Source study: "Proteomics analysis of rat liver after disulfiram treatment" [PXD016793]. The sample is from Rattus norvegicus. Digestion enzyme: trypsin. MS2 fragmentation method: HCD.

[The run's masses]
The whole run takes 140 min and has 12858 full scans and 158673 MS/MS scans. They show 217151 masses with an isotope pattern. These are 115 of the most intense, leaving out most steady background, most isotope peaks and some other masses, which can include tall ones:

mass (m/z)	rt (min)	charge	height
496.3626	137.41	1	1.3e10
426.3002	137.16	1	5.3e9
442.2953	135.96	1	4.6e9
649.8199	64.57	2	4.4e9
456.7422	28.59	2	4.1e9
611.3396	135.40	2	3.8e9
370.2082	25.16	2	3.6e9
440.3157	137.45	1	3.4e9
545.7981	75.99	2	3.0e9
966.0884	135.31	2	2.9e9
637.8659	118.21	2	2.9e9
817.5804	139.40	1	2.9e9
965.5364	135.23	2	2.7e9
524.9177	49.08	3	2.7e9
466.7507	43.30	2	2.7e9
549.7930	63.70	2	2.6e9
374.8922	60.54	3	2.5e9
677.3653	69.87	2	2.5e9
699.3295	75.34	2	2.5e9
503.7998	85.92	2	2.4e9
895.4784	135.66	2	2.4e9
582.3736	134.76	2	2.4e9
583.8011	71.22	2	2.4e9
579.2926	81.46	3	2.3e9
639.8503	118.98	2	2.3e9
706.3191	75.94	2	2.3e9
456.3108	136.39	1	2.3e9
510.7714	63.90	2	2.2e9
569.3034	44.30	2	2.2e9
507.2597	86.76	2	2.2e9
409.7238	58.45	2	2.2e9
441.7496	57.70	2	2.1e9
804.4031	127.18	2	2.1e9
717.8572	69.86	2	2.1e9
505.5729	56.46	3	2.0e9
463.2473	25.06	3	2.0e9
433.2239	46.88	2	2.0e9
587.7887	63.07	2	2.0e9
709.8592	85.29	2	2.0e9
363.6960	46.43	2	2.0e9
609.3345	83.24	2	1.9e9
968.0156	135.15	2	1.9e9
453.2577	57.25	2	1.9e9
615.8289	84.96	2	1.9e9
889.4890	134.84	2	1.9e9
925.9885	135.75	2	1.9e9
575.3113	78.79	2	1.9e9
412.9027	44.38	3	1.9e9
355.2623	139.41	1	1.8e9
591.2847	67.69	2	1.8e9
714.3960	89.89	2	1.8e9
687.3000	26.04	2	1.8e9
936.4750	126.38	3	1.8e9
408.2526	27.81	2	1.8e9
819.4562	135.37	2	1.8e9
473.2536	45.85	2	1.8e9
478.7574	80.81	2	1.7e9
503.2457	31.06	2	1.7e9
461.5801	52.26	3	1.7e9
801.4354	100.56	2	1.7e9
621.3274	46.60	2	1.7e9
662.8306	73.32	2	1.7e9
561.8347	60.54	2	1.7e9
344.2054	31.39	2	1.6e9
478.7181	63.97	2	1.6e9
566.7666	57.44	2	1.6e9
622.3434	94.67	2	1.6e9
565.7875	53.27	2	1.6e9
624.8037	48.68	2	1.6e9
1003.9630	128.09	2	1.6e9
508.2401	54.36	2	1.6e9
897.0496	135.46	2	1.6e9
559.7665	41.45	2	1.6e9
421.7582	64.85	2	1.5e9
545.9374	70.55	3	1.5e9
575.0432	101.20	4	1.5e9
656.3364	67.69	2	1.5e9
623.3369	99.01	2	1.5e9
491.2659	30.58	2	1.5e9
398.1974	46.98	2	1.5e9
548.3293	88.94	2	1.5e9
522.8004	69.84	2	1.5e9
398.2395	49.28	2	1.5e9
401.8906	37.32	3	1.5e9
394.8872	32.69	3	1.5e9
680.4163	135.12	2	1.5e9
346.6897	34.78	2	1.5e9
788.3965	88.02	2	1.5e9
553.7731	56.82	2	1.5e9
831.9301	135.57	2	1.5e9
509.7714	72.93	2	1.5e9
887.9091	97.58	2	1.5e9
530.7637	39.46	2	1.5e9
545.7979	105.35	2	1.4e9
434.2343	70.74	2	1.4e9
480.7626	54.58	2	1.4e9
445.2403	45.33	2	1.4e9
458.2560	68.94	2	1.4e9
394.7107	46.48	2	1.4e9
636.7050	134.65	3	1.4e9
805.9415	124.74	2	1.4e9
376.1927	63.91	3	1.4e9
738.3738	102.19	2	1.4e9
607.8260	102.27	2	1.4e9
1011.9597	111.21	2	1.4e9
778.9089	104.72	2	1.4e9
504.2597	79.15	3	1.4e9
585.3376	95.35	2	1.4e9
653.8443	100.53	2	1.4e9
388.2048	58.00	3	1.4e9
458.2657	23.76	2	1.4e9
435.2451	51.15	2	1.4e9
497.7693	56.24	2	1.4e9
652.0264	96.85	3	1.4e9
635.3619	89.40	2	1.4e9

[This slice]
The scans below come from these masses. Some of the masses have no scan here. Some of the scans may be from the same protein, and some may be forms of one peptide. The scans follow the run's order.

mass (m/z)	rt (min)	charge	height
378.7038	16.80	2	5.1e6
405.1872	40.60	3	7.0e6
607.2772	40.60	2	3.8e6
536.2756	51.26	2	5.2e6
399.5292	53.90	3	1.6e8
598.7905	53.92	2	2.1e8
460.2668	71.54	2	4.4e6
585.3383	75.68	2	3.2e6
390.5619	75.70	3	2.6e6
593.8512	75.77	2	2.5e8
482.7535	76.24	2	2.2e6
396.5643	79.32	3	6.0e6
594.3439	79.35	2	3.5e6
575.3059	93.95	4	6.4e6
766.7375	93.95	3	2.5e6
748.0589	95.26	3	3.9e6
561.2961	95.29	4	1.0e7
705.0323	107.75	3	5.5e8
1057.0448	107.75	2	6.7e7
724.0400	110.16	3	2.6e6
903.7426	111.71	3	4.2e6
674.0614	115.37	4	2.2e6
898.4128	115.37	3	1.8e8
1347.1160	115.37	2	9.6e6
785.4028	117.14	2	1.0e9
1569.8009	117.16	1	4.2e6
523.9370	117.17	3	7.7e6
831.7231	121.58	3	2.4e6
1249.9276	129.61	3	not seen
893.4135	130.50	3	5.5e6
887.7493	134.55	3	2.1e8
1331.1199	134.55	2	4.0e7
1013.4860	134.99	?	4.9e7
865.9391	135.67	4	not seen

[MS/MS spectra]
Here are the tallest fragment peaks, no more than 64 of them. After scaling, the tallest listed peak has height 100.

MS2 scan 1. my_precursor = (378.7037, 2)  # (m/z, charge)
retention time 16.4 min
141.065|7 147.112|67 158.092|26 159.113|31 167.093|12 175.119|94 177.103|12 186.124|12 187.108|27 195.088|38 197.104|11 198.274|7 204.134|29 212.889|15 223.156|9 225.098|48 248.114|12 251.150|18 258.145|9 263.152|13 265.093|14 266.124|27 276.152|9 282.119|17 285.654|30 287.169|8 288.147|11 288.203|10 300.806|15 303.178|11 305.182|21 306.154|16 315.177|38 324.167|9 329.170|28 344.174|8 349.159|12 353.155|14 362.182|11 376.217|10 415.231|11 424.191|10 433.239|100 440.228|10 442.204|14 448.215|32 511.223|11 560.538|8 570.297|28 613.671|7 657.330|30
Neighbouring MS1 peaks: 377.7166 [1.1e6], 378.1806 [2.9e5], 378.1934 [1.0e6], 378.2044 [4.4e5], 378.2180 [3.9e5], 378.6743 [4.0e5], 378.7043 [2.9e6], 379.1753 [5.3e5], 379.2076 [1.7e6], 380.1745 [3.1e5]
Assigned peaks:
  433.24 y5
  147.11 y1
  225.10 int(SH)
  195.09 int(HG)
  159.11 a2
  285.65 y6++
  657.33 y7
  204.13 y2
  570.30 y6
  329.17 y7++
  266.12 int(HGA)
  187.11 b2
  305.18 y3
  282.12 int(SHG)
  306.15 b3-H2O
  353.16 int(SHGA)
  167.09 int(HG-CO)
  186.12 y2-H2O
  415.23 y5-H2O
  197.10 int(SH-CO)
  376.22 y4
  324.17 b3
  287.17 y3-H2O
Shortlist:
1) VSHGATGK (prob. 0.99)
Source protein: Argininosuccinate synthase (Ass1, P09034)

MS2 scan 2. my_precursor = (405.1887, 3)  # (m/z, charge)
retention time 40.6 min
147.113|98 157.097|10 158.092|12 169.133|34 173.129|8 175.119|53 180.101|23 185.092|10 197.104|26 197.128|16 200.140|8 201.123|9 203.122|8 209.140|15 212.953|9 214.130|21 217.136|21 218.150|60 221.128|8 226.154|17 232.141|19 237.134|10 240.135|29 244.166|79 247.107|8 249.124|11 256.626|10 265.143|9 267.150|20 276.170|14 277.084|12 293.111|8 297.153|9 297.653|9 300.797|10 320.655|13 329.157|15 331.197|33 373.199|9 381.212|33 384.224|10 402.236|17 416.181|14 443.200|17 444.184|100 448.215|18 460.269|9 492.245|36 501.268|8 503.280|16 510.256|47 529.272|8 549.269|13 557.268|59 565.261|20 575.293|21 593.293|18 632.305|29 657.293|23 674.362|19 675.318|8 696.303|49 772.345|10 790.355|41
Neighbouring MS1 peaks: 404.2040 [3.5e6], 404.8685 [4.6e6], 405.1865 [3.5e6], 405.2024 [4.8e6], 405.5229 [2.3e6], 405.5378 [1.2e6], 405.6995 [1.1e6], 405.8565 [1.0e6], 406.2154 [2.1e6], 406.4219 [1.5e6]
Assigned peaks:
  444.18 b4
  147.11 y1
  218.15 y2
  557.27 b5
  510.26 y4
  492.25 y4-H2O
  381.21 y3
  197.10 b2-NH3
  657.29 y5
  214.13 b2
  593.29 y5-CH4SO
  443.20 y7++
  329.16 b3
  201.12 y2-NH3
  200.14 y2-H2O
  529.27 a5
Shortlist:
1) GRN[Deamidated]DLM[Oxidation]EYAK (prob. 0.99)
Source protein: Argininosuccinate synthase (Ass1, P09034)

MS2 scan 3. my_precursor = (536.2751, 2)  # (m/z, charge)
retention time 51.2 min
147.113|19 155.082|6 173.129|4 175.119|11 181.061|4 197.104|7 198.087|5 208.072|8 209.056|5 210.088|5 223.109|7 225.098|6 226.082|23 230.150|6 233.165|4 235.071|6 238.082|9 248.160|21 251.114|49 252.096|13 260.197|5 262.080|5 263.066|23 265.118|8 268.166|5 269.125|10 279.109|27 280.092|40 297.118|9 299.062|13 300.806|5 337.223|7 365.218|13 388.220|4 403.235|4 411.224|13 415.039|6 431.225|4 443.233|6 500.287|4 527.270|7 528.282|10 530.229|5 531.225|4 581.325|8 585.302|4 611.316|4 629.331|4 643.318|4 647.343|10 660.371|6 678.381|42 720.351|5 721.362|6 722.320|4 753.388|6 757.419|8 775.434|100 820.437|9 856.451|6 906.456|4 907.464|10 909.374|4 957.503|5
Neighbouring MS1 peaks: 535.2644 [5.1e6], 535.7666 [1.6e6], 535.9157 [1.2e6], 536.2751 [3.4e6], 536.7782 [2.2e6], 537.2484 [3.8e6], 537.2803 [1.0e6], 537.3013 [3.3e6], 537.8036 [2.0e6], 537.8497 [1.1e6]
Assigned peaks:
  775.43 y7
  678.38 y6
  280.09 b3-NH3
  279.11 b3-H2O
  226.08 b2
  248.16 y2
  147.11 y1
  365.22 int(PPGL)
  411.22 y3
  528.28 int(PPGLY)
  269.13 a3
  297.12 b3
  757.42 y7-H2O
  581.33 y5
  208.07 b2-H2O
  265.12 int(YT)
  527.27 prec-H2O++
  230.15 y2-H2O
  660.37 y6-H2O
  155.08 int(PG)
  209.06 b2-NH3
  268.17 int(PGL)
  957.50 y9-NH3
  198.09 a2
  530.23 b6-H2O
  431.23 int(PGLY)
  629.33 int(PPGLYT)
  531.23 b6-NH3
  643.32 b7-H2O
  388.22 y7++
Shortlist:
1) N[Ammonia-loss]QAPPGLYTK (prob. 0.55)
2) NQ[Ammonia-loss]APPGLYTK (prob. 0.20)
3) something unlisted (prob. 0.25)
Source protein: Argininosuccinate synthase (Ass1, P09034), if the peptide is right

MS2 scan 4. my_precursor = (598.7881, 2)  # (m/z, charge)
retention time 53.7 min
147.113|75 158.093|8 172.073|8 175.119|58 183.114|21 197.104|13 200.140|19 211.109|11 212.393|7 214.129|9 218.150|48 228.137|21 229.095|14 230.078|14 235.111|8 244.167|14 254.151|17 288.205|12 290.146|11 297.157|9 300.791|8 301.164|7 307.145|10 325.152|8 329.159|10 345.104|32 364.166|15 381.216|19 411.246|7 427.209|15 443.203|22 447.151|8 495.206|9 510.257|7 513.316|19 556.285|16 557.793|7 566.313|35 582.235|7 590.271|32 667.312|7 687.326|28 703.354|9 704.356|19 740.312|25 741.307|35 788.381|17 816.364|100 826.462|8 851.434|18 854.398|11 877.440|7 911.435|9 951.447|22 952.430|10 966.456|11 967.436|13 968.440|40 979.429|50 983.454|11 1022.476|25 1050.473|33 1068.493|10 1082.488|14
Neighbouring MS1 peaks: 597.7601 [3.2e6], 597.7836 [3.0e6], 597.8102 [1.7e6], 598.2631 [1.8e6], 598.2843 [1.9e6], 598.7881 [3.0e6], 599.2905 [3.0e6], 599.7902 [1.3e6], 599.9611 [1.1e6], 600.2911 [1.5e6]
Relative to scan 2, the neutral mass is about 16.98 Da lighter. Shared peaks include scan 2's b2, y1, y2, y3 and y4.
Assigned peaks:
  816.36 b7
  147.11 y1
  979.43 b8
  218.15 y2
  1050.47 b9
  590.27 prec-NH3++
  687.33 b6
  1022.48 a9
  443.20 b4
  381.22 y3
  200.14 y2-H2O
  556.29 b5
  197.10 b2-NH3
  983.45 y8
  214.13 b2
  510.26 y4
Shortlist:
1) GRNDLMEYAK (prob. 0.99)
Source protein: Argininosuccinate synthase (Ass1, P09034)
Likely co-fragmented peptide: LNGGLGTSMGC[Carbamidomethyl]K (2+, m/z 597.78): b2 228.14, y2 307.15, y3 364.17, y4 495.21, y5 582.24, y7 740.31, y10 967.44

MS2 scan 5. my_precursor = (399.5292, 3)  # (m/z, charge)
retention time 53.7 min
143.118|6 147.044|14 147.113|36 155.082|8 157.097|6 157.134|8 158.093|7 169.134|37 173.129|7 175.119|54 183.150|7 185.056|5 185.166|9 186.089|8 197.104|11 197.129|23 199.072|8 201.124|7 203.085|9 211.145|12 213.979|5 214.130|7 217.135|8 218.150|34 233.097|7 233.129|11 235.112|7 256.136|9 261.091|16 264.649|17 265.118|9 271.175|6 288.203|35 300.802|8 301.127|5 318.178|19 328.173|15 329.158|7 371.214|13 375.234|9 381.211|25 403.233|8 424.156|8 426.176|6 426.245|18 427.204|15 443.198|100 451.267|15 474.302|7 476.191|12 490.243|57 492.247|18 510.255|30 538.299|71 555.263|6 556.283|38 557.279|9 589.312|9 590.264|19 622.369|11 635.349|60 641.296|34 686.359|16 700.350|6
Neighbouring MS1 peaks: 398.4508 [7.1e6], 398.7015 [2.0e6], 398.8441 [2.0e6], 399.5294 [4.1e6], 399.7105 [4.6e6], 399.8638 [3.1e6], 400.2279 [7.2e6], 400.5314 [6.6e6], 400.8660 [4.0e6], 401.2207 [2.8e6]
The same neutral mass as scan 4, in a different charge state and at about the same time. The peaks in common include that scan's b2, b4, b5, y1, y2, y3 and y4.
Assigned peaks:
  443.20 b4
  556.28 b5
  147.11 y1
  641.30 y5
  218.15 y2
  510.26 y4
  381.21 y3
  492.25 y4-H2O
  328.17 b3
  197.10 b2-NH3
  424.16 int(MEY)
  201.12 y2-NH3
  214.13 b2
  426.18 b4-NH3
Shortlist:
1) GRNDLMEYAK (prob. 0.99)
Source protein: Argininosuccinate synthase (Ass1, P09034)

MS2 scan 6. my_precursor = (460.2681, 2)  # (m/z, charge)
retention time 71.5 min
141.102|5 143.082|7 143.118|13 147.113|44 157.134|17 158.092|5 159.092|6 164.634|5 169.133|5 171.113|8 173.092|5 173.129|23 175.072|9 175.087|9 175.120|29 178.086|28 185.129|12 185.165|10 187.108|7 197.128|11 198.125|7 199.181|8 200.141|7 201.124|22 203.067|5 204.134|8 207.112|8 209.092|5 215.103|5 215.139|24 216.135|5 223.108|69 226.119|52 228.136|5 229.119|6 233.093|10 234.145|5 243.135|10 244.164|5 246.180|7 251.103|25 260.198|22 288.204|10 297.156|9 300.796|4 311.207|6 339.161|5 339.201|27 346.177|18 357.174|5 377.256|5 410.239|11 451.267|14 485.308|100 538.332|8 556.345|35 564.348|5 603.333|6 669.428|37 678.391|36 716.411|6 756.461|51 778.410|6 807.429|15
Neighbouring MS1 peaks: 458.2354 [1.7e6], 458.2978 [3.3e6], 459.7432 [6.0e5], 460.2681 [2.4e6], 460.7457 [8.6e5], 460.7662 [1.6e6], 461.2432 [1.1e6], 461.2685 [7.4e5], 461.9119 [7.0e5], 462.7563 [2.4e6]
Assigned peaks:
  485.31 y4
  223.11 a2
  226.12 int(PQ)
  756.46 y7
  147.11 y1
  669.43 y6
  556.35 y5
  339.20 int(PQI)
  251.10 b2
  173.13 int(SL-CO)
  201.12 int(SL)
  260.20 y2
  346.18 b3-H2O
  157.13 int(LA-CO)
  185.13 int(LA)
  410.24 int(LAPQ)
  233.09 b2-H2O
  297.16 int(APQ)
  198.13 int(PQ-CO)
Shortlist:
1) YSLAPQIK (prob. 0.99)
Source protein: Argininosuccinate synthase (Ass1, P09034)

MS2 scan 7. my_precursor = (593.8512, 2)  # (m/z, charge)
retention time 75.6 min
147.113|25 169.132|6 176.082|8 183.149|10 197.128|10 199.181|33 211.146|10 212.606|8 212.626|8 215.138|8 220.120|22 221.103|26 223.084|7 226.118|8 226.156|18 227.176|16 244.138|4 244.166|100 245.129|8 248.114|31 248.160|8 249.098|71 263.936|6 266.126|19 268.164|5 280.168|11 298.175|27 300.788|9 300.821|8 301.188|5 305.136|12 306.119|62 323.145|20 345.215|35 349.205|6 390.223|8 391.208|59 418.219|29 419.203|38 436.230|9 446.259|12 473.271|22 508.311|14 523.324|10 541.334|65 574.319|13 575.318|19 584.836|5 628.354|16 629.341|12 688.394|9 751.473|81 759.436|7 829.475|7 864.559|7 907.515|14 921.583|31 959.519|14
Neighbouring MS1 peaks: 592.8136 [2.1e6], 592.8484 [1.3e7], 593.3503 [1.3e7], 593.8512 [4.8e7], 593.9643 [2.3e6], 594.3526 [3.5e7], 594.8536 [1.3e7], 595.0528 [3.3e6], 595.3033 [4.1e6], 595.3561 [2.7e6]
Assigned peaks:
  244.17 y2
  751.47 y7
  249.10 b2-NH3
  541.33 y5
  306.12 b3-NH3
  419.20 b4-NH3
  345.22 y3
  921.58 y9
  248.11 b2-H2O
  418.22 b4-H2O
  298.18 int(PVT)
  147.11 y1
  323.15 b3
  266.13 b2
  226.16 y2-H2O
  628.35 b6-H2O
  508.31 int(PIPVT)
  305.14 b3-H2O
  629.34 b6-NH3
  280.17 int(PVT-H2O)
  211.15 int(IP)
  523.32 y5-H2O
  197.13 int(PV)
  183.15 int(IP-CO)
  436.23 b4
  864.56 y8
  268.16 int(GIP)
Shortlist:
1) QHGIPIPVTPK (prob. 0.99)
Source protein: Argininosuccinate synthase (Ass1, P09034)

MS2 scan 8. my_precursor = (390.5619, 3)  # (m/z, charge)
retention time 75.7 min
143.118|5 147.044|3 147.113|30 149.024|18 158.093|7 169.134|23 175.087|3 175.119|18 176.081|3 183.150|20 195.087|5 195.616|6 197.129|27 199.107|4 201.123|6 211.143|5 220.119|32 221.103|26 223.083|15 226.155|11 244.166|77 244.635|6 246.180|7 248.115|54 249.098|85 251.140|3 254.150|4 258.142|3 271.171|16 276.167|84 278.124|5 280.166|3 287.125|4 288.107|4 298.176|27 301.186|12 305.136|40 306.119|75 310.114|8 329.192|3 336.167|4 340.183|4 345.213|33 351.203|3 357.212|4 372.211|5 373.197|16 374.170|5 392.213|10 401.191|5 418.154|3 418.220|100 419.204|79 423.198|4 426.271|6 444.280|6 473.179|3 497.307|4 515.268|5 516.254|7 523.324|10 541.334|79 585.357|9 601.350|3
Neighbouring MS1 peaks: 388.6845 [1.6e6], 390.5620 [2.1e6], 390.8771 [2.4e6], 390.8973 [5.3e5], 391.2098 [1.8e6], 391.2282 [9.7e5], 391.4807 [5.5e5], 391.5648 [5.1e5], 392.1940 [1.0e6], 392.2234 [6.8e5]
Against scan 7, the neutral mass is about 17.02 Da lighter. Shared peaks include scan 7's y1, y2, y3 and y5. Shifted by that mass: scan 7's b2 to 249.10, b3 to 306.12, b4 to 419.20.
Assigned peaks:
  249.10 b2
  419.20 b4
  541.33 y5
  244.17 y2
  306.12 b3
  345.21 y3
  147.11 y1
  197.13 int(PV)
  298.18 int(PVT)
  221.10 a2
  169.13 int(PV-CO)
  183.15 int(IP-CO)
  271.17 y5++
  226.16 y2-H2O
  523.32 y5-H2O
  516.25 b5
  444.28 y4
  201.12 int(VT)
  426.27 y4-H2O
  195.09 int(HG)
  211.14 int(IP)
  278.12 a3
  401.19 b4-H2O
  199.11 int(TP)
  288.11 b3-H2O
  280.17 int(PVT-H2O)
Shortlist:
1) [Gln->pyro-Glu]-QHGIPIPVTPK (prob. 0.99)
Source protein: Argininosuccinate synthase (Ass1, P09034)

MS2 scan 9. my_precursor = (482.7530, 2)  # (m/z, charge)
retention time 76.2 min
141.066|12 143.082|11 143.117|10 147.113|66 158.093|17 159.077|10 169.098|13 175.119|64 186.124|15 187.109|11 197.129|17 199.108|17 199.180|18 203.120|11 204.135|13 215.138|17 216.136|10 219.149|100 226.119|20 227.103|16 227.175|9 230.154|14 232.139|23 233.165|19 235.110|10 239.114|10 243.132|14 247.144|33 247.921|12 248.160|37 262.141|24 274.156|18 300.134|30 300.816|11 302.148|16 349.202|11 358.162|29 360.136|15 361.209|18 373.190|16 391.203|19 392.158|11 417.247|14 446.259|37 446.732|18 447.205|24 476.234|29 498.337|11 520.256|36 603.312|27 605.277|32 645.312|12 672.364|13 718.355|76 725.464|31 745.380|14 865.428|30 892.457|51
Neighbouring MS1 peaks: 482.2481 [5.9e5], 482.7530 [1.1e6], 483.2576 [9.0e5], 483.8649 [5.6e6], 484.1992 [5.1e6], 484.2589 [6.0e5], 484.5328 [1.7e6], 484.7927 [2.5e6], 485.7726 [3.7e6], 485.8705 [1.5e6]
Assigned peaks:
  219.15 a2
  718.36 y6
  147.11 y1
  247.14 b2
  605.28 y5
  865.43 y7
  476.23 y4
  358.16 int(IED)
  262.14 y2
  361.21 y3
Shortlist:
1) VFIEDVS[Formyl]K (prob. 0.90)
Source protein: Argininosuccinate synthase (Ass1, P09034)

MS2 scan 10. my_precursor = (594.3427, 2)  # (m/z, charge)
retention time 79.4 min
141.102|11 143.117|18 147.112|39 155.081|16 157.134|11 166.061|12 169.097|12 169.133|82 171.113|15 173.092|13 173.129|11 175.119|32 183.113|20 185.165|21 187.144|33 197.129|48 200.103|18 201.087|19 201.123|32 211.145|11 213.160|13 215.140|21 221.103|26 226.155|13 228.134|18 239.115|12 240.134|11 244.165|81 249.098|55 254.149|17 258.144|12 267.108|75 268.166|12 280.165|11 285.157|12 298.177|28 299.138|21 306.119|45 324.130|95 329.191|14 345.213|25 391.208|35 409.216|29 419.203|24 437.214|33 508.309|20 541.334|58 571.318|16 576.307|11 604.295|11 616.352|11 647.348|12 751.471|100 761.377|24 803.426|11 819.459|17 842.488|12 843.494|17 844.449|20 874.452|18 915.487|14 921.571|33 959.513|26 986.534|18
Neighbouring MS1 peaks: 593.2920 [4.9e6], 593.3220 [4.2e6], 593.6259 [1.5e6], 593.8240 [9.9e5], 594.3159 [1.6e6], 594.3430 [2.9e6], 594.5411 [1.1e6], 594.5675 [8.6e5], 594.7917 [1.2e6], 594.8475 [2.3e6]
Against scan 7, the neutral mass is about 0.98 Da heavier. The peaks in common include that scan's y1, y2, y3, y5, y7 and y9. Moved by the same mass: that scan's b2 to 267.11, b3 to 324.13, b4 to 437.21.
Assigned peaks:
  751.47 y7
  324.13 b3
  169.13 int(PV-CO)
  244.17 y2
  267.11 b2
  541.33 y5
  249.10 b2-H2O
  197.13 int(PV)
  306.12 b3-H2O
  147.11 y1
  437.21 b4
  921.57 y9
  201.12 int(VT)
  409.22 a4
  298.18 int(PVT)
  345.21 y3
  419.20 b4-H2O
  183.11 int(VT-H2O)
  508.31 int(PIPVT)
  143.12 int(GI-CO)
  171.11 int(GI)
  226.16 y2-H2O
  268.17 int(GIP)
  239.12 a2
  647.35 b6
  173.13 int(VT-CO)
  280.17 int(PVT-H2O)
  211.15 int(IP)
Shortlist:
1) Q[Deamidated]HGIPIPVTPK (prob. 0.99)
Source protein: Argininosuccinate synthase (Ass1, P09034)

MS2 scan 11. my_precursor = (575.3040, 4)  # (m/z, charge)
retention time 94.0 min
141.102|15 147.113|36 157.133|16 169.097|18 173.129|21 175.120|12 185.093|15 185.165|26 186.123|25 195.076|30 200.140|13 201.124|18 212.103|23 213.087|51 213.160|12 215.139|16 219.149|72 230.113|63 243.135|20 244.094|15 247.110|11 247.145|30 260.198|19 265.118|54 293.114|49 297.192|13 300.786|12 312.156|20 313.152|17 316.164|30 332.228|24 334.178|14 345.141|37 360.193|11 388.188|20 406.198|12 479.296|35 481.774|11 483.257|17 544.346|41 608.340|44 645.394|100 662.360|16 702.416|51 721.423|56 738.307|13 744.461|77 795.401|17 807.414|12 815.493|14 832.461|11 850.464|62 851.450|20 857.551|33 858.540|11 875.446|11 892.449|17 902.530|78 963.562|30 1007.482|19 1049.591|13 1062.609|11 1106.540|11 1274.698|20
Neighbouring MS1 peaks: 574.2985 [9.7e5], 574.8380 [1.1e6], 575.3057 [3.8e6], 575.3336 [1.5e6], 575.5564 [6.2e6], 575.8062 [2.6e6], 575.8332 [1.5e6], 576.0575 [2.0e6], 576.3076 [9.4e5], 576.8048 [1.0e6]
Assigned peaks:
  230.11 b2
  850.46 y6
  721.42 y5
  213.09 b2-NH3
  608.34 y4
  345.14 b3
  147.11 y1
  479.30 y3
  332.23 y2
  212.10 b2-H2O
  1274.70 y10
  312.16 b6-H2O++
  1007.48 b10-NH3
  313.15 int(PNT)
  297.19 int(PAK)
  832.46 y6-H2O
  1062.61 y8
Shortlist:
1) TQDPAKAPNTPDVLEIEFK[Carbamidomethyl]K (prob. 0.85)
2) something unlisted (prob. 0.15)
Source protein: Argininosuccinate synthase (Ass1, P09034)

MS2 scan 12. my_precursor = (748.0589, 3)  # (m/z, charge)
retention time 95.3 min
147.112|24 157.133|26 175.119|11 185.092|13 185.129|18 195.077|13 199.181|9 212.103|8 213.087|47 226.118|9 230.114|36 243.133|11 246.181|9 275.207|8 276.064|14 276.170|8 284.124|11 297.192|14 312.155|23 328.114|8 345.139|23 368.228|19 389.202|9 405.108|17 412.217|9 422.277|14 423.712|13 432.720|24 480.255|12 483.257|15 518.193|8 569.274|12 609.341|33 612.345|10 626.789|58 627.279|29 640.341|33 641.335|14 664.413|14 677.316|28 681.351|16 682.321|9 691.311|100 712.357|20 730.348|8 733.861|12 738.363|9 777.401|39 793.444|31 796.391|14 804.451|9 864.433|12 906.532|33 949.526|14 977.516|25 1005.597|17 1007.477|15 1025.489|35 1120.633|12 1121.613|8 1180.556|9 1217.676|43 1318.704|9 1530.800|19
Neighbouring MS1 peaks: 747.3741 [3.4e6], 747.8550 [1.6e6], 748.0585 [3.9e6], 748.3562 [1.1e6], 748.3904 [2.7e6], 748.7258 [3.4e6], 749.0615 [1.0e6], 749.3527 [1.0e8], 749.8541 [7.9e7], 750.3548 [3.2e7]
Compared with scan 11, the neutral mass is about 56.03 Da lighter. Recurring here: scan 11's b2, b3 and y1.
Assigned peaks:
  213.09 b2-NH3
  1217.68 y10
  230.11 b2
  1025.49 b10
  906.53 y7
  609.34 y10++
  793.44 y6
  147.11 y1
  345.14 b3
  312.16 int(PDV)
  712.36 b7
  1530.80 y13
  368.23 int(PAKA)
  1005.60 y8
  1007.48 b10-H2O
  664.41 y5
  422.28 y3
  949.53 y17++
  641.34 b6
  297.19 int(PAK)
  1120.63 y9
  284.12 int(DPA)
  1318.70 y11
  412.22 int(DPAK)
  328.11 b3-NH3
  212.10 b2-H2O
  275.21 y2
Shortlist:
1) TQDPAKAPN[Deamidated]TPDVLEIEFKK (prob. 0.95)
Source protein: Argininosuccinate synthase (Ass1, P09034)

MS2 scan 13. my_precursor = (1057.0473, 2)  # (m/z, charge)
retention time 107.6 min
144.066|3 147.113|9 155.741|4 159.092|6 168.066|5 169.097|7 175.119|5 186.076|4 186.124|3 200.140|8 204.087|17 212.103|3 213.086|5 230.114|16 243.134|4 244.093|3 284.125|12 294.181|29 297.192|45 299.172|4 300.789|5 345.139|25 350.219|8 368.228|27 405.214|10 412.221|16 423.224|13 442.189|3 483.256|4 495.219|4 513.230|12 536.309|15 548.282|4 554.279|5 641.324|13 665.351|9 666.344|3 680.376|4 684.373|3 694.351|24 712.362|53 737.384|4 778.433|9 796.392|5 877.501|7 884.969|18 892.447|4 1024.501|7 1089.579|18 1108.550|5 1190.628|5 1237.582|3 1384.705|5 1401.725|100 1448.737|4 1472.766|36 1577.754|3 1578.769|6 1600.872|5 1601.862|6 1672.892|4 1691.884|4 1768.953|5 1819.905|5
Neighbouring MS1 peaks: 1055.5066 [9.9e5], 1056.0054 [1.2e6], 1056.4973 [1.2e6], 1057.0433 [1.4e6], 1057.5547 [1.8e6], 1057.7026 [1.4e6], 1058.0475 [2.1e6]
Against scan 11, the neutral mass is about 185.11 Da lighter. The peaks in common include that scan's b2, b3 and y1. Moved by the same mass: that scan's y3 to 294.18 (y2 here), y4 to 423.22 (y3 here), y5 to 536.31 (y4 here), y6 to 665.35 (y5 here), y8 to 877.50 (y7 here).
Assigned peaks:
  1401.73 y12
  712.36 b7
  297.19 int(PAK)
  1472.77 y13
  294.18 y2
  368.23 int(PAKA)
  345.14 b3
  694.35 b7-H2O
  884.97 y16++
  1089.58 y9
  230.11 b2
  412.22 int(DPAK)
  536.31 y4
  641.32 b6
  423.22 y3
  284.13 int(DPA)
  513.23 b5
  405.21 y3-H2O
  778.43 y6
  665.35 y5
  147.11 y1
  200.14 int(AK)
  1024.50 b10
  169.10 int(PA)
  877.50 y7
  1601.86 y14 isotope
  1600.87 y14
  1819.91 b17
  213.09 b2-NH3
  1384.71 y12-NH3
  1768.95 y16
  1190.63 y10
  554.28 int(PDVLE)
  243.13 int(LE)
  1448.74 b14
  495.22 b5-H2O
  212.10 b2-H2O
  442.19 b4
  244.09 int(QD)
Shortlist:
1) TQDPAKAPNTPDVLEIEFK (prob. 0.99)
Source protein: Argininosuccinate synthase (Ass1, P09034)

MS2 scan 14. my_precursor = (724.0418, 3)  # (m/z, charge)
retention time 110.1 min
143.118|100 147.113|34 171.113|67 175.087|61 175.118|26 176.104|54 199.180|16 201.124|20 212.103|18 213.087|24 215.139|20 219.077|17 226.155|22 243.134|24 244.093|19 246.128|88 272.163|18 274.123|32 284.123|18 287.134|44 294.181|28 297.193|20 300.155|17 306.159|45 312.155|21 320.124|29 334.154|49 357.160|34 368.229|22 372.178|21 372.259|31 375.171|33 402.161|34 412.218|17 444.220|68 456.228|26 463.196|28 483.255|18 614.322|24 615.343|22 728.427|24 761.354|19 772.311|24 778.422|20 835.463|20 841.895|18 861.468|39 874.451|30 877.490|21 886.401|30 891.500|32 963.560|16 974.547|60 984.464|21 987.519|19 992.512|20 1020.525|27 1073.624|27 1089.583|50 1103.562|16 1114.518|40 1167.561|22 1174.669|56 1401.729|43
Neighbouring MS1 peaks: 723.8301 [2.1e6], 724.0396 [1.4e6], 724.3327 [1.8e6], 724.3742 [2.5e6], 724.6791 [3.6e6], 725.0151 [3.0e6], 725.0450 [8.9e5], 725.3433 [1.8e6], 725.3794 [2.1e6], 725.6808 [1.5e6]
Compared with scan 13, this peptide measures about 57.02 Da heavier. Shared peaks include that scan's y1, y2, y6, y7, y9 and y12. Shifted by that mass: scan 13's b2 to 287.13, b3 to 402.16.
Assigned peaks:
  1089.58 y9
  287.13 b2
  1401.73 y12
  147.11 y1
  402.16 b3
  874.45 b16++
  294.18 y2
  877.49 y7
  992.51 y8
  778.42 y6
Shortlist:
1) [Carbamidomethyl]-TQDPAKAPNTPDVLEIEFK (prob. 0.75)
2) something unlisted (prob. 0.25)
Source protein: Argininosuccinate synthase (Ass1, P09034), if the peptide is right

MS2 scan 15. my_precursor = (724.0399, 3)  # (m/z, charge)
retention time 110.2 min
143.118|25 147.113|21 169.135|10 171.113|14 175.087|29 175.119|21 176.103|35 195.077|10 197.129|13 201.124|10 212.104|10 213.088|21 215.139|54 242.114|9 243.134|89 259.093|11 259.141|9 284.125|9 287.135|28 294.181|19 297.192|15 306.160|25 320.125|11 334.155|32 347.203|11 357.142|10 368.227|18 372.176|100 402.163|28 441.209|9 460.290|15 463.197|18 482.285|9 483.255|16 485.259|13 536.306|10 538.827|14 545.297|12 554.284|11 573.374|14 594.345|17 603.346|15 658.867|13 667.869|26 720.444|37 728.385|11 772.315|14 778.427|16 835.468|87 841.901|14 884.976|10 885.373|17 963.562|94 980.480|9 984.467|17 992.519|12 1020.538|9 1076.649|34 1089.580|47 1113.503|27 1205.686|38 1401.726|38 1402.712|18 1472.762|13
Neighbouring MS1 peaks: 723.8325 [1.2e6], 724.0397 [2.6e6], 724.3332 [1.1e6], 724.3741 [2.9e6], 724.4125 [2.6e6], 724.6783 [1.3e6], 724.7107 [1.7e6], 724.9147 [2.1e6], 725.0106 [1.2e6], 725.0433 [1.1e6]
Relative to scan 13, this peptide measures about 57.02 Da heavier. The peaks in common include that scan's y1, y2, y4, y6, y9, y12, y13 and y16++. Shifted by that mass: that scan's b2 to 287.14, b3 to 402.16.
Assigned peaks:
  1089.58 y9
  1401.73 y12
  287.14 b2
  402.16 b3
  147.11 y1
  294.18 y2
  778.43 y6
  1472.76 y13
  545.30 y9++
  536.31 y4
  884.98 y16++
  980.48 b9
  259.14 a2
Shortlist:
1) [Carbamidomethyl]-TQDPAKAPNTPDVLEIEFK (prob. 0.65)
2) TQD[Carbamidomethyl]PAKAPNTPDVLEIEFK (prob. 0.05)
3) something unlisted (prob. 0.30)
Source protein: Argininosuccinate synthase (Ass1, P09034), if the peptide is right

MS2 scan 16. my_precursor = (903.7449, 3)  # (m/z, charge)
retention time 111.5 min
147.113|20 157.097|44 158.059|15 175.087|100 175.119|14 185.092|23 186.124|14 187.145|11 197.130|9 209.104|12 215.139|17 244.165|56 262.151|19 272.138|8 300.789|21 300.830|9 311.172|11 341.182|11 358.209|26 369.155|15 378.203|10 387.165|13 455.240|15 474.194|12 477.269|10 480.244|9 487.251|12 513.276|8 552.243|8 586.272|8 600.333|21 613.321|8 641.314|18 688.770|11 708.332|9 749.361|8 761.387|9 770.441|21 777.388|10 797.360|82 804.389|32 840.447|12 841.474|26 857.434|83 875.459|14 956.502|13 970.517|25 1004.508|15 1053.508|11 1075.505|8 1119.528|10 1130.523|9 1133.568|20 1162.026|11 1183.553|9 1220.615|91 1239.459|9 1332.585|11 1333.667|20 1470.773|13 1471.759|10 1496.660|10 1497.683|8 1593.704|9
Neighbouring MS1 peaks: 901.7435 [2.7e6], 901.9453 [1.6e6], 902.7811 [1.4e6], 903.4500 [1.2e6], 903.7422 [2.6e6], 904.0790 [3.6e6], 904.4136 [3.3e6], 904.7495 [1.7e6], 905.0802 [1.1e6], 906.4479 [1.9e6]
Assigned peaks:
  1220.62 y11
  244.17 y2
  157.10 a2
  358.21 y3
  841.47 y8
  970.52 y9
  185.09 b2
  600.33 y5
  770.44 y7
  147.11 y1
  1133.57 y10
  369.16 b3-H2O
  387.17 b3
  1470.77 y13
  474.19 b4
  487.25 y4
  688.77 b11++
  1162.03 y20++
  341.18 y3-NH3
  1239.46 b10
Shortlist:
1) SPW[Oxidation]SM[Dioxidation]DENLMHISYEAGILENPK (prob. 0.90)
Source protein: Argininosuccinate synthase (Ass1, P09034)

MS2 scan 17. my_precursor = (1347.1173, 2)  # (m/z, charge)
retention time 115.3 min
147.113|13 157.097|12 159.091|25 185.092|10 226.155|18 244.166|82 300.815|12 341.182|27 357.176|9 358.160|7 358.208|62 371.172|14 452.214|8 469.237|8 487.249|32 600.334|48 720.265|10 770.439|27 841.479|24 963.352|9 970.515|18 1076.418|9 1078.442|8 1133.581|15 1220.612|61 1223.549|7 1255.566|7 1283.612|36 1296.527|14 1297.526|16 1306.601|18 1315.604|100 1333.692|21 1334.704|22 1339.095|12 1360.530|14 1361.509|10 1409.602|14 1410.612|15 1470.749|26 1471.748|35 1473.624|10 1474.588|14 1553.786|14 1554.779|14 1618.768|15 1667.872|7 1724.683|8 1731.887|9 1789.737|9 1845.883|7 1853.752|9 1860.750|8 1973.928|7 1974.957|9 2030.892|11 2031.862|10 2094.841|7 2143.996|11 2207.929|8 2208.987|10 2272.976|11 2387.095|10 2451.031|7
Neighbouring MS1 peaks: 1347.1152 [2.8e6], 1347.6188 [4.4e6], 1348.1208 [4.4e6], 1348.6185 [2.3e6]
Compared with scan 16, this peptide measures about 15.99 Da lighter. The peaks in common include that scan's y4, y5, y7, y8, y9, y10, y11 and y13. Moved by the same mass: scan 16's b3 to 371.17.
Assigned peaks:
  244.17 y2
  358.21 y3
  1220.61 y11
  600.33 y5
  1471.75 y13 isotope
  487.25 y4
  770.44 y7
  341.18 y3-NH3
  1470.75 y13
  159.09 immonium W
  841.48 y8
  1334.70 y12 isotope
  1333.69 y12
  970.52 y9
  226.16 y2-H2O
  1297.53 b11-CH4SO isotope
  1133.58 y10
  1554.78 y14-CH4SO isotope
  1360.53 b11
  371.17 b3
  1296.53 b11-CH4SO
  1553.79 y14-CH4SO
  147.11 y1
  157.10 a2
  1473.62 b12
  185.09 b2
  720.27 b6
  963.35 b8
  357.18 int(ENL)
  1076.42 b9
  469.24 y4-H2O
Shortlist:
1) SPWSM[Oxidation]DENLM[Oxidation]HISYEAGILENPK (prob. 0.99)
Source protein: Argininosuccinate synthase (Ass1, P09034)

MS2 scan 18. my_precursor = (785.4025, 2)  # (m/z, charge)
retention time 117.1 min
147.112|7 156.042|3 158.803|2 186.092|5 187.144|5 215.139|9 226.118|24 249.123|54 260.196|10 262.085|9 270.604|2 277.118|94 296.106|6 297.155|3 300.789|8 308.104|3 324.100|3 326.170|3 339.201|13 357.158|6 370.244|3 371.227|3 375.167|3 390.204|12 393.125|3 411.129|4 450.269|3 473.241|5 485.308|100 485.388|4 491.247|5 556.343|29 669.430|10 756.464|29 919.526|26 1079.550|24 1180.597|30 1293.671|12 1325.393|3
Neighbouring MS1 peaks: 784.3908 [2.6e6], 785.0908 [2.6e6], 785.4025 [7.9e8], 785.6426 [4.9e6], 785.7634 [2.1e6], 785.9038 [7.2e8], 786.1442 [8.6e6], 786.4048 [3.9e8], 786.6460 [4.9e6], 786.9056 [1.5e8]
Relative to scan 6, the neutral mass is about 650.27 Da heavier. Shared peaks include scan 6's y1, y2, y4, y5, y6 and y7.
Assigned peaks:
  485.31 y4
  277.12 b2
  249.12 a2
  1180.60 y10
  756.46 y7
  556.34 y5
  919.53 y8
  1079.55 y9
  226.12 int(PQ)
  339.20 int(PQI)
  1293.67 y11
  390.20 b3
  260.20 y2
  669.43 y6
  215.14 int(LT)
  262.09 int(TC[Carbamidomethyl])
  147.11 y1
  296.11 int(C[Carbamidomethyl]Y-CO)
  357.16 int(LTC[Carbamidomethyl]-H2O)
  491.25 b4
  473.24 b4-H2O
  187.14 int(LT-CO)
  411.13 int(C[Carbamidomethyl]YS)
  375.17 int(LTC[Carbamidomethyl])
  324.10 int(C[Carbamidomethyl]Y)
  371.23 y3-NH3
  370.24 y3-H2O
  297.16 int(APQ)
Shortlist:
1) FELTC[Carbamidomethyl]YSLAPQIK (prob. 0.99)
Source protein: Argininosuccinate synthase (Ass1, P09034)

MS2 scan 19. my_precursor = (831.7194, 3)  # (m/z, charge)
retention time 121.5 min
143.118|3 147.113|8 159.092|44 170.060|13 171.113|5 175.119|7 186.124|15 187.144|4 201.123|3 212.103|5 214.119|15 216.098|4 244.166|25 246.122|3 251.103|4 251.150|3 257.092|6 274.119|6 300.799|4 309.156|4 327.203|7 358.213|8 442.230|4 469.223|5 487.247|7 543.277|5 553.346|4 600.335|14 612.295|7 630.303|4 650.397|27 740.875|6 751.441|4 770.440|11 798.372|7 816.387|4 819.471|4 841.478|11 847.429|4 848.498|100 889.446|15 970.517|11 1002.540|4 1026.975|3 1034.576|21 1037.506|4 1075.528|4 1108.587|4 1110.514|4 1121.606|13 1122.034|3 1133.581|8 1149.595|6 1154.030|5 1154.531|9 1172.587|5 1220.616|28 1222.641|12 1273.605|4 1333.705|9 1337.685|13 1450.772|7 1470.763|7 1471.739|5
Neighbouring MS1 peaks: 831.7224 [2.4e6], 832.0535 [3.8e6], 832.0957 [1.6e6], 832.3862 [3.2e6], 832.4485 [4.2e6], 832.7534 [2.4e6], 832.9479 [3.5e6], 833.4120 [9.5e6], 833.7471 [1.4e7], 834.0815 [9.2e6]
Against scan 17, this peptide measures about 200.08 Da lighter. Shared peaks include that scan's y5, y7, y8, y9, y10, y11, y12 and y13.
Assigned peaks:
  159.09 immonium W
  1220.62 y11
  244.17 y2
  600.34 y5
  970.52 y9
  841.48 y8
  770.44 y7
  1333.71 y12
  1154.53 y20++ isotope
  1133.58 y10
  358.21 y3
  147.11 y1
  1470.76 y13
  487.25 y4
  274.12 b2
  1154.03 y20++
  1110.51 y19++
  246.12 a2
  1122.03 y20-CH4SO++
Shortlist:
1) WSMDENLM[Oxidation]HISYEAGILENPK (prob. 0.55)
2) WSM[Oxidation]DENLMHISYEAGILENPK (prob. 0.45)
Source protein: Argininosuccinate synthase (Ass1, P09034)

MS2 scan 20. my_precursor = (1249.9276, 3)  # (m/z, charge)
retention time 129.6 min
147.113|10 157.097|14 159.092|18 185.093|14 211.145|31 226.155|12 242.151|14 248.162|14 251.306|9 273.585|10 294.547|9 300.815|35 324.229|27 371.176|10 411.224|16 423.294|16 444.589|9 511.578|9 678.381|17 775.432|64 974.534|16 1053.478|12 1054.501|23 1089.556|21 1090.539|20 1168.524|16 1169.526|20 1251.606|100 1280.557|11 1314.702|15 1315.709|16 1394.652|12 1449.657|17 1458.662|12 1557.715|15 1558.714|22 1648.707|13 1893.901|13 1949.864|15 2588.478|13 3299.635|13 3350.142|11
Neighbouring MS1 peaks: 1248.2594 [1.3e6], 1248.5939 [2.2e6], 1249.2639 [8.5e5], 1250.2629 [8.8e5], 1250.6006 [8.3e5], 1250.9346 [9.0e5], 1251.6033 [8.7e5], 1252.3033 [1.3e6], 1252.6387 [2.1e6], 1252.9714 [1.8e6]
Against scan 17, this peptide measures about 1054.54 Da heavier. The peaks in common include scan 17's b2, b3 and y1.
Assigned peaks:
  775.43 y7
  1089.56 y10
  159.09 immonium W
  678.38 y6
  974.53 y9
  1315.71 y12 isotope
  411.22 y3
  1314.70 y12
  242.15 int(AGI)
  248.16 y2
  157.10 a2
  185.09 b2
  371.18 b3
  147.11 y1
Shortlist:
1) SPWSM[Oxidation]DENLMHISYEAGILENPKN[Deamidated]QAPPGLYTK (prob. 0.90)
Source protein: Argininosuccinate synthase (Ass1, P09034)

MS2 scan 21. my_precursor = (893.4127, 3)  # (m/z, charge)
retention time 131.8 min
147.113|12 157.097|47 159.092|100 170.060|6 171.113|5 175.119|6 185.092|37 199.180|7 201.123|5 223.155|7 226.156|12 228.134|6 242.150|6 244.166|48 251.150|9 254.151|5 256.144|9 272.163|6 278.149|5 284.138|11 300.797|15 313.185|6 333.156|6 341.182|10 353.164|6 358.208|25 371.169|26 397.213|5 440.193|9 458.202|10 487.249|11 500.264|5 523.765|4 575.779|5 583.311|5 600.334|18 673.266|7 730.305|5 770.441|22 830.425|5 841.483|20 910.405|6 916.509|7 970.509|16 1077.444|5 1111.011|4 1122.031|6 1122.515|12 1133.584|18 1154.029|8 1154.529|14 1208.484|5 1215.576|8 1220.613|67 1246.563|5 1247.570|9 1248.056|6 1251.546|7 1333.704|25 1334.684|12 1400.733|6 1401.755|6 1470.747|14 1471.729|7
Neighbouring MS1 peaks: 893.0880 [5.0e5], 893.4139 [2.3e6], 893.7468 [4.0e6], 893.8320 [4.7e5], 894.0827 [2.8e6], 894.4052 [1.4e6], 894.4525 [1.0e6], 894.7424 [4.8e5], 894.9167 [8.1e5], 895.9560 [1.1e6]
Relative to scan 17, this peptide measures about 15.00 Da lighter. Recurring here: scan 17's y5, y7, y8, y9, y10, y11, y12 and y13.
Assigned peaks:
  159.09 immonium W
  1220.61 y11
  244.17 y2
  157.10 a2
  185.09 b2
  371.17 b3
  358.21 y3
  1333.70 y12
  770.44 y7
  841.48 y8
  600.33 y5
  1133.58 y10
  970.51 y9
  1154.53 y20++
  1470.75 y13
  226.16 y2-H2O
  147.11 y1
  284.14 int(PW)
  487.25 y4
  341.18 y3-NH3
  458.20 b4
  251.15 int(HI)
  440.19 b4-H2O
  1247.57 y21++
  256.14 int(PW-CO)
  1215.58 y21-CH4SO++
  223.16 int(HI-CO)
  673.27 b11++
  242.15 int(AGI)
  353.16 b3-H2O
  201.12 int(IS)
  583.31 y5-NH3
  171.11 int(GI)
  1111.01 y19++
Shortlist:
1) SPWSMDEN[Deamidated]LM[Oxidation]HISYEAGILENPK (prob. 0.55)
2) SPWSM[Oxidation]DEN[Deamidated]LMHISYEAGILENPK (prob. 0.40)
Source protein: Argininosuccinate synthase (Ass1, P09034)

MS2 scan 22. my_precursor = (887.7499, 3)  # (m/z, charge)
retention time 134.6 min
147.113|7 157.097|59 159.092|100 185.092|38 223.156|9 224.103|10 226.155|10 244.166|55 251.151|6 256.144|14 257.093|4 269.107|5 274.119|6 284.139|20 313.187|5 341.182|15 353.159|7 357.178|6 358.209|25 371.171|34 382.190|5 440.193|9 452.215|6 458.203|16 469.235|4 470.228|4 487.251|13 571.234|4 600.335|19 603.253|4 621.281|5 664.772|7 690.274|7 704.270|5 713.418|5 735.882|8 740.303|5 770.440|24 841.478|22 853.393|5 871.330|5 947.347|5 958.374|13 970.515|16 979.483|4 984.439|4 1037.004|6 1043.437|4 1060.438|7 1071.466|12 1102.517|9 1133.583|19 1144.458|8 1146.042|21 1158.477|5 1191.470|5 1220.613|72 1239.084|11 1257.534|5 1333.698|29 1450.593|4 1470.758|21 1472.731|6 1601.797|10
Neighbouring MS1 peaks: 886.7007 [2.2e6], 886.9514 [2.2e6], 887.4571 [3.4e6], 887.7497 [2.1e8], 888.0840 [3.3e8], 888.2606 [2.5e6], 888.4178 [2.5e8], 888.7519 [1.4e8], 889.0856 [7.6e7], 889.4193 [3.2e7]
Relative to scan 17, the neutral mass is about 31.99 Da lighter. The peaks in common include scan 17's y5, y7, y8, y9, y10, y11, y12 and y13.
Assigned peaks:
  159.09 immonium W
  1220.61 y11
  157.10 a2
  244.17 y2
  185.09 b2
  371.17 b3
  1333.70 y12
  358.21 y3
  770.44 y7
  841.48 y8
  1146.04 y20++
  1470.76 y13
  284.14 int(PW)
  600.34 y5
  1133.58 y10
  970.52 y9
  458.20 b4
  341.18 y3-NH3
  256.14 int(PW-CO)
  487.25 y4
  1239.08 y21++
  226.16 y2-H2O
  1601.80 y14
  223.16 int(HI-CO)
  440.19 b4-H2O
  1102.52 y19++
  735.88 y13++
  147.11 y1
  1060.44 b9
  664.77 b11++
  353.16 b3-H2O
  1037.00 y18++
  357.18 int(ENL)
  251.15 int(HI)
  274.12 int(WS)
  1191.47 b10
  947.35 b8
  269.11 int(MH)
  713.42 y6
  382.19 int(LMH)
  704.27 b6
  979.48 y17++
  571.23 b5-H2O
  469.24 y4-H2O
  470.23 y4-NH3
Shortlist:
1) SPWSMDENLMHISYEAGILENPK (prob. 0.99)
Source protein: Argininosuccinate synthase (Ass1, P09034)

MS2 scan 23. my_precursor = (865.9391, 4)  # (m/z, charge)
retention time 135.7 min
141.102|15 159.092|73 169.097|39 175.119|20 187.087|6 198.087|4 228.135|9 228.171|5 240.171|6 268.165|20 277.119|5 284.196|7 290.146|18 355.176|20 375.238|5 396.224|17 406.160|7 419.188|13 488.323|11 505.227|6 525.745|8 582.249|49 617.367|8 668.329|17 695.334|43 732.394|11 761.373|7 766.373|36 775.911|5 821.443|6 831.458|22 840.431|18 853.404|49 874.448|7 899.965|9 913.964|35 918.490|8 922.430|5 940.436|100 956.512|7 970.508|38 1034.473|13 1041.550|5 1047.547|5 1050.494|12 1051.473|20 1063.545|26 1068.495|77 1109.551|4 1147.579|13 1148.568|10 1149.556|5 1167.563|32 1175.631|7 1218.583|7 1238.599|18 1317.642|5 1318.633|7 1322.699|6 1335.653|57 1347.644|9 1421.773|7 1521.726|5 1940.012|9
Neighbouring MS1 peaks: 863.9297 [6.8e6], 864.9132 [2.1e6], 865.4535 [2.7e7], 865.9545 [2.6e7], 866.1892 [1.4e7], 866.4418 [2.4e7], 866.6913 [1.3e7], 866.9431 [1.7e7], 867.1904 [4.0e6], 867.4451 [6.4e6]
Assigned peaks:
  940.44 y8
  1068.50 y9
  159.09 immonium W
  1335.65 y12
  853.40 y7
  582.25 y4
  695.33 y5
  169.10 int(PA)
  970.51 b16++
  766.37 y6
  913.96 b15++
  1167.56 y10
  1063.55 b17++
  831.46 b7
  1051.47 y9-NH3
  175.12 y1
  268.17 int(PAV)
  355.18 int(WPA)
  290.15 y2
  1238.60 y11
  840.43 b14++
  396.22 int(PAVQ)
  668.33 y12++
  141.10 int(PA-CO)
  419.19 y3
  1050.49 y9-H2O
  488.32 b4
  732.39 b6
  1940.01 b16
  228.14 int(VQ)
  918.49 b8
  525.75 y9-H2O++
  617.37 b5
  1175.63 b10
  406.16 int(EEF)
  761.37 y13++
  1421.77 b12
  1318.63 y12-NH3
  505.23 int(FIED)
  1322.70 b11
  277.12 int(EF)
  375.24 b3
  1317.64 y12-H2O
  922.43 y8-H2O
  775.91 b13++
  1521.73 y13
  228.17 b2
  1149.56 y10-H2O
Shortlist:
1) KVFIEDVSKEFVEEFIWPAVQSSALYEDR (prob. 0.99)
Source protein: Argininosuccinate synthase (Ass1, P09034)

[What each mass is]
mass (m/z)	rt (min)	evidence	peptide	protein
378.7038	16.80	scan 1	VSHGATGK	Ass1
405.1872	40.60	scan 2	GRN[Deamidated]DLM[Oxidation]EYAK	Ass1
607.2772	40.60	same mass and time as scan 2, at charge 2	GRN[Deamidated]DLM[Oxidation]EYAK	Ass1
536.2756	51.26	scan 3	N[Ammonia-loss]QAPPGLYTK (uncertain)	Ass1, if the peptide is right
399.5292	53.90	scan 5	GRNDLMEYAK	Ass1
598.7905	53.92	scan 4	GRNDLMEYAK	Ass1
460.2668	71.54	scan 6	YSLAPQIK	Ass1
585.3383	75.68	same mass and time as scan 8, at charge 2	[Gln->pyro-Glu]-QHGIPIPVTPK	Ass1
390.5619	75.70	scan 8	[Gln->pyro-Glu]-QHGIPIPVTPK	Ass1
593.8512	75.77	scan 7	QHGIPIPVTPK	Ass1
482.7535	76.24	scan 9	VFIEDVS[Formyl]K	Ass1
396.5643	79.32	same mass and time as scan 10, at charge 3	Q[Deamidated]HGIPIPVTPK	Ass1
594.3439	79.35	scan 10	Q[Deamidated]HGIPIPVTPK	Ass1
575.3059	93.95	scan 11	TQDPAKAPNTPDVLEIEFK[Carbamidomethyl]K	Ass1
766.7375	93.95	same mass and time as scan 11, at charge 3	TQDPAKAPNTPDVLEIEFK[Carbamidomethyl]K	Ass1
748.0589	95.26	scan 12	TQDPAKAPN[Deamidated]TPDVLEIEFKK	Ass1
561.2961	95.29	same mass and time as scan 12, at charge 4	TQDPAKAPN[Deamidated]TPDVLEIEFKK	Ass1
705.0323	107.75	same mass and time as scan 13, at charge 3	TQDPAKAPNTPDVLEIEFK	Ass1
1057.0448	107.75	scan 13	TQDPAKAPNTPDVLEIEFK	Ass1
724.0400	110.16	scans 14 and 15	[Carbamidomethyl]-TQDPAKAPNTPDVLEIEFK (uncertain)	Ass1, if the peptide is right
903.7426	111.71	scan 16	SPW[Oxidation]SM[Dioxidation]DENLMHISYEAGILENPK	Ass1
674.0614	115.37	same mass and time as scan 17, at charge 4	SPWSM[Oxidation]DENLM[Oxidation]HISYEAGILENPK	Ass1
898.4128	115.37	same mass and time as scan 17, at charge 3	SPWSM[Oxidation]DENLM[Oxidation]HISYEAGILENPK	Ass1
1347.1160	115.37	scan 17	SPWSM[Oxidation]DENLM[Oxidation]HISYEAGILENPK	Ass1
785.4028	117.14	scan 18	FELTC[Carbamidomethyl]YSLAPQIK	Ass1
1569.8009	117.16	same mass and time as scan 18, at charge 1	FELTC[Carbamidomethyl]YSLAPQIK	Ass1
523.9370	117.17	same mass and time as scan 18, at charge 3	FELTC[Carbamidomethyl]YSLAPQIK	Ass1
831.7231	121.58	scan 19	WSMDENLM[Oxidation]HISYEAGILENPK (site uncertain)	Ass1
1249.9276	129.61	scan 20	SPWSM[Oxidation]DENLMHISYEAGILENPKN[Deamidated]QAPPGLYTK	Ass1
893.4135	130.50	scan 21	SPWSMDEN[Deamidated]LM[Oxidation]HISYEAGILENPK (site uncertain)	Ass1
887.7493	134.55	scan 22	SPWSMDENLMHISYEAGILENPK	Ass1
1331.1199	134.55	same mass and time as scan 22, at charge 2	SPWSMDENLMHISYEAGILENPK	Ass1
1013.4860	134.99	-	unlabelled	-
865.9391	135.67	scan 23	KVFIEDVSKEFVEEFIWPAVQSSALYEDR	Ass1

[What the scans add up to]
- Scans 1, 2, 4, 5, 6, 7, 8, 9, 10, 11, 12, 13, 16, 17, 18, 19, 20, 21, 22 and 23: 12 peptides of Argininosuccinate synthase (Ass1, P09034). These scans cover residues 58-86, 114-121, 128-140 and 156-229 of its 412 residues. Scans 3, 14 and 15 may belong here too.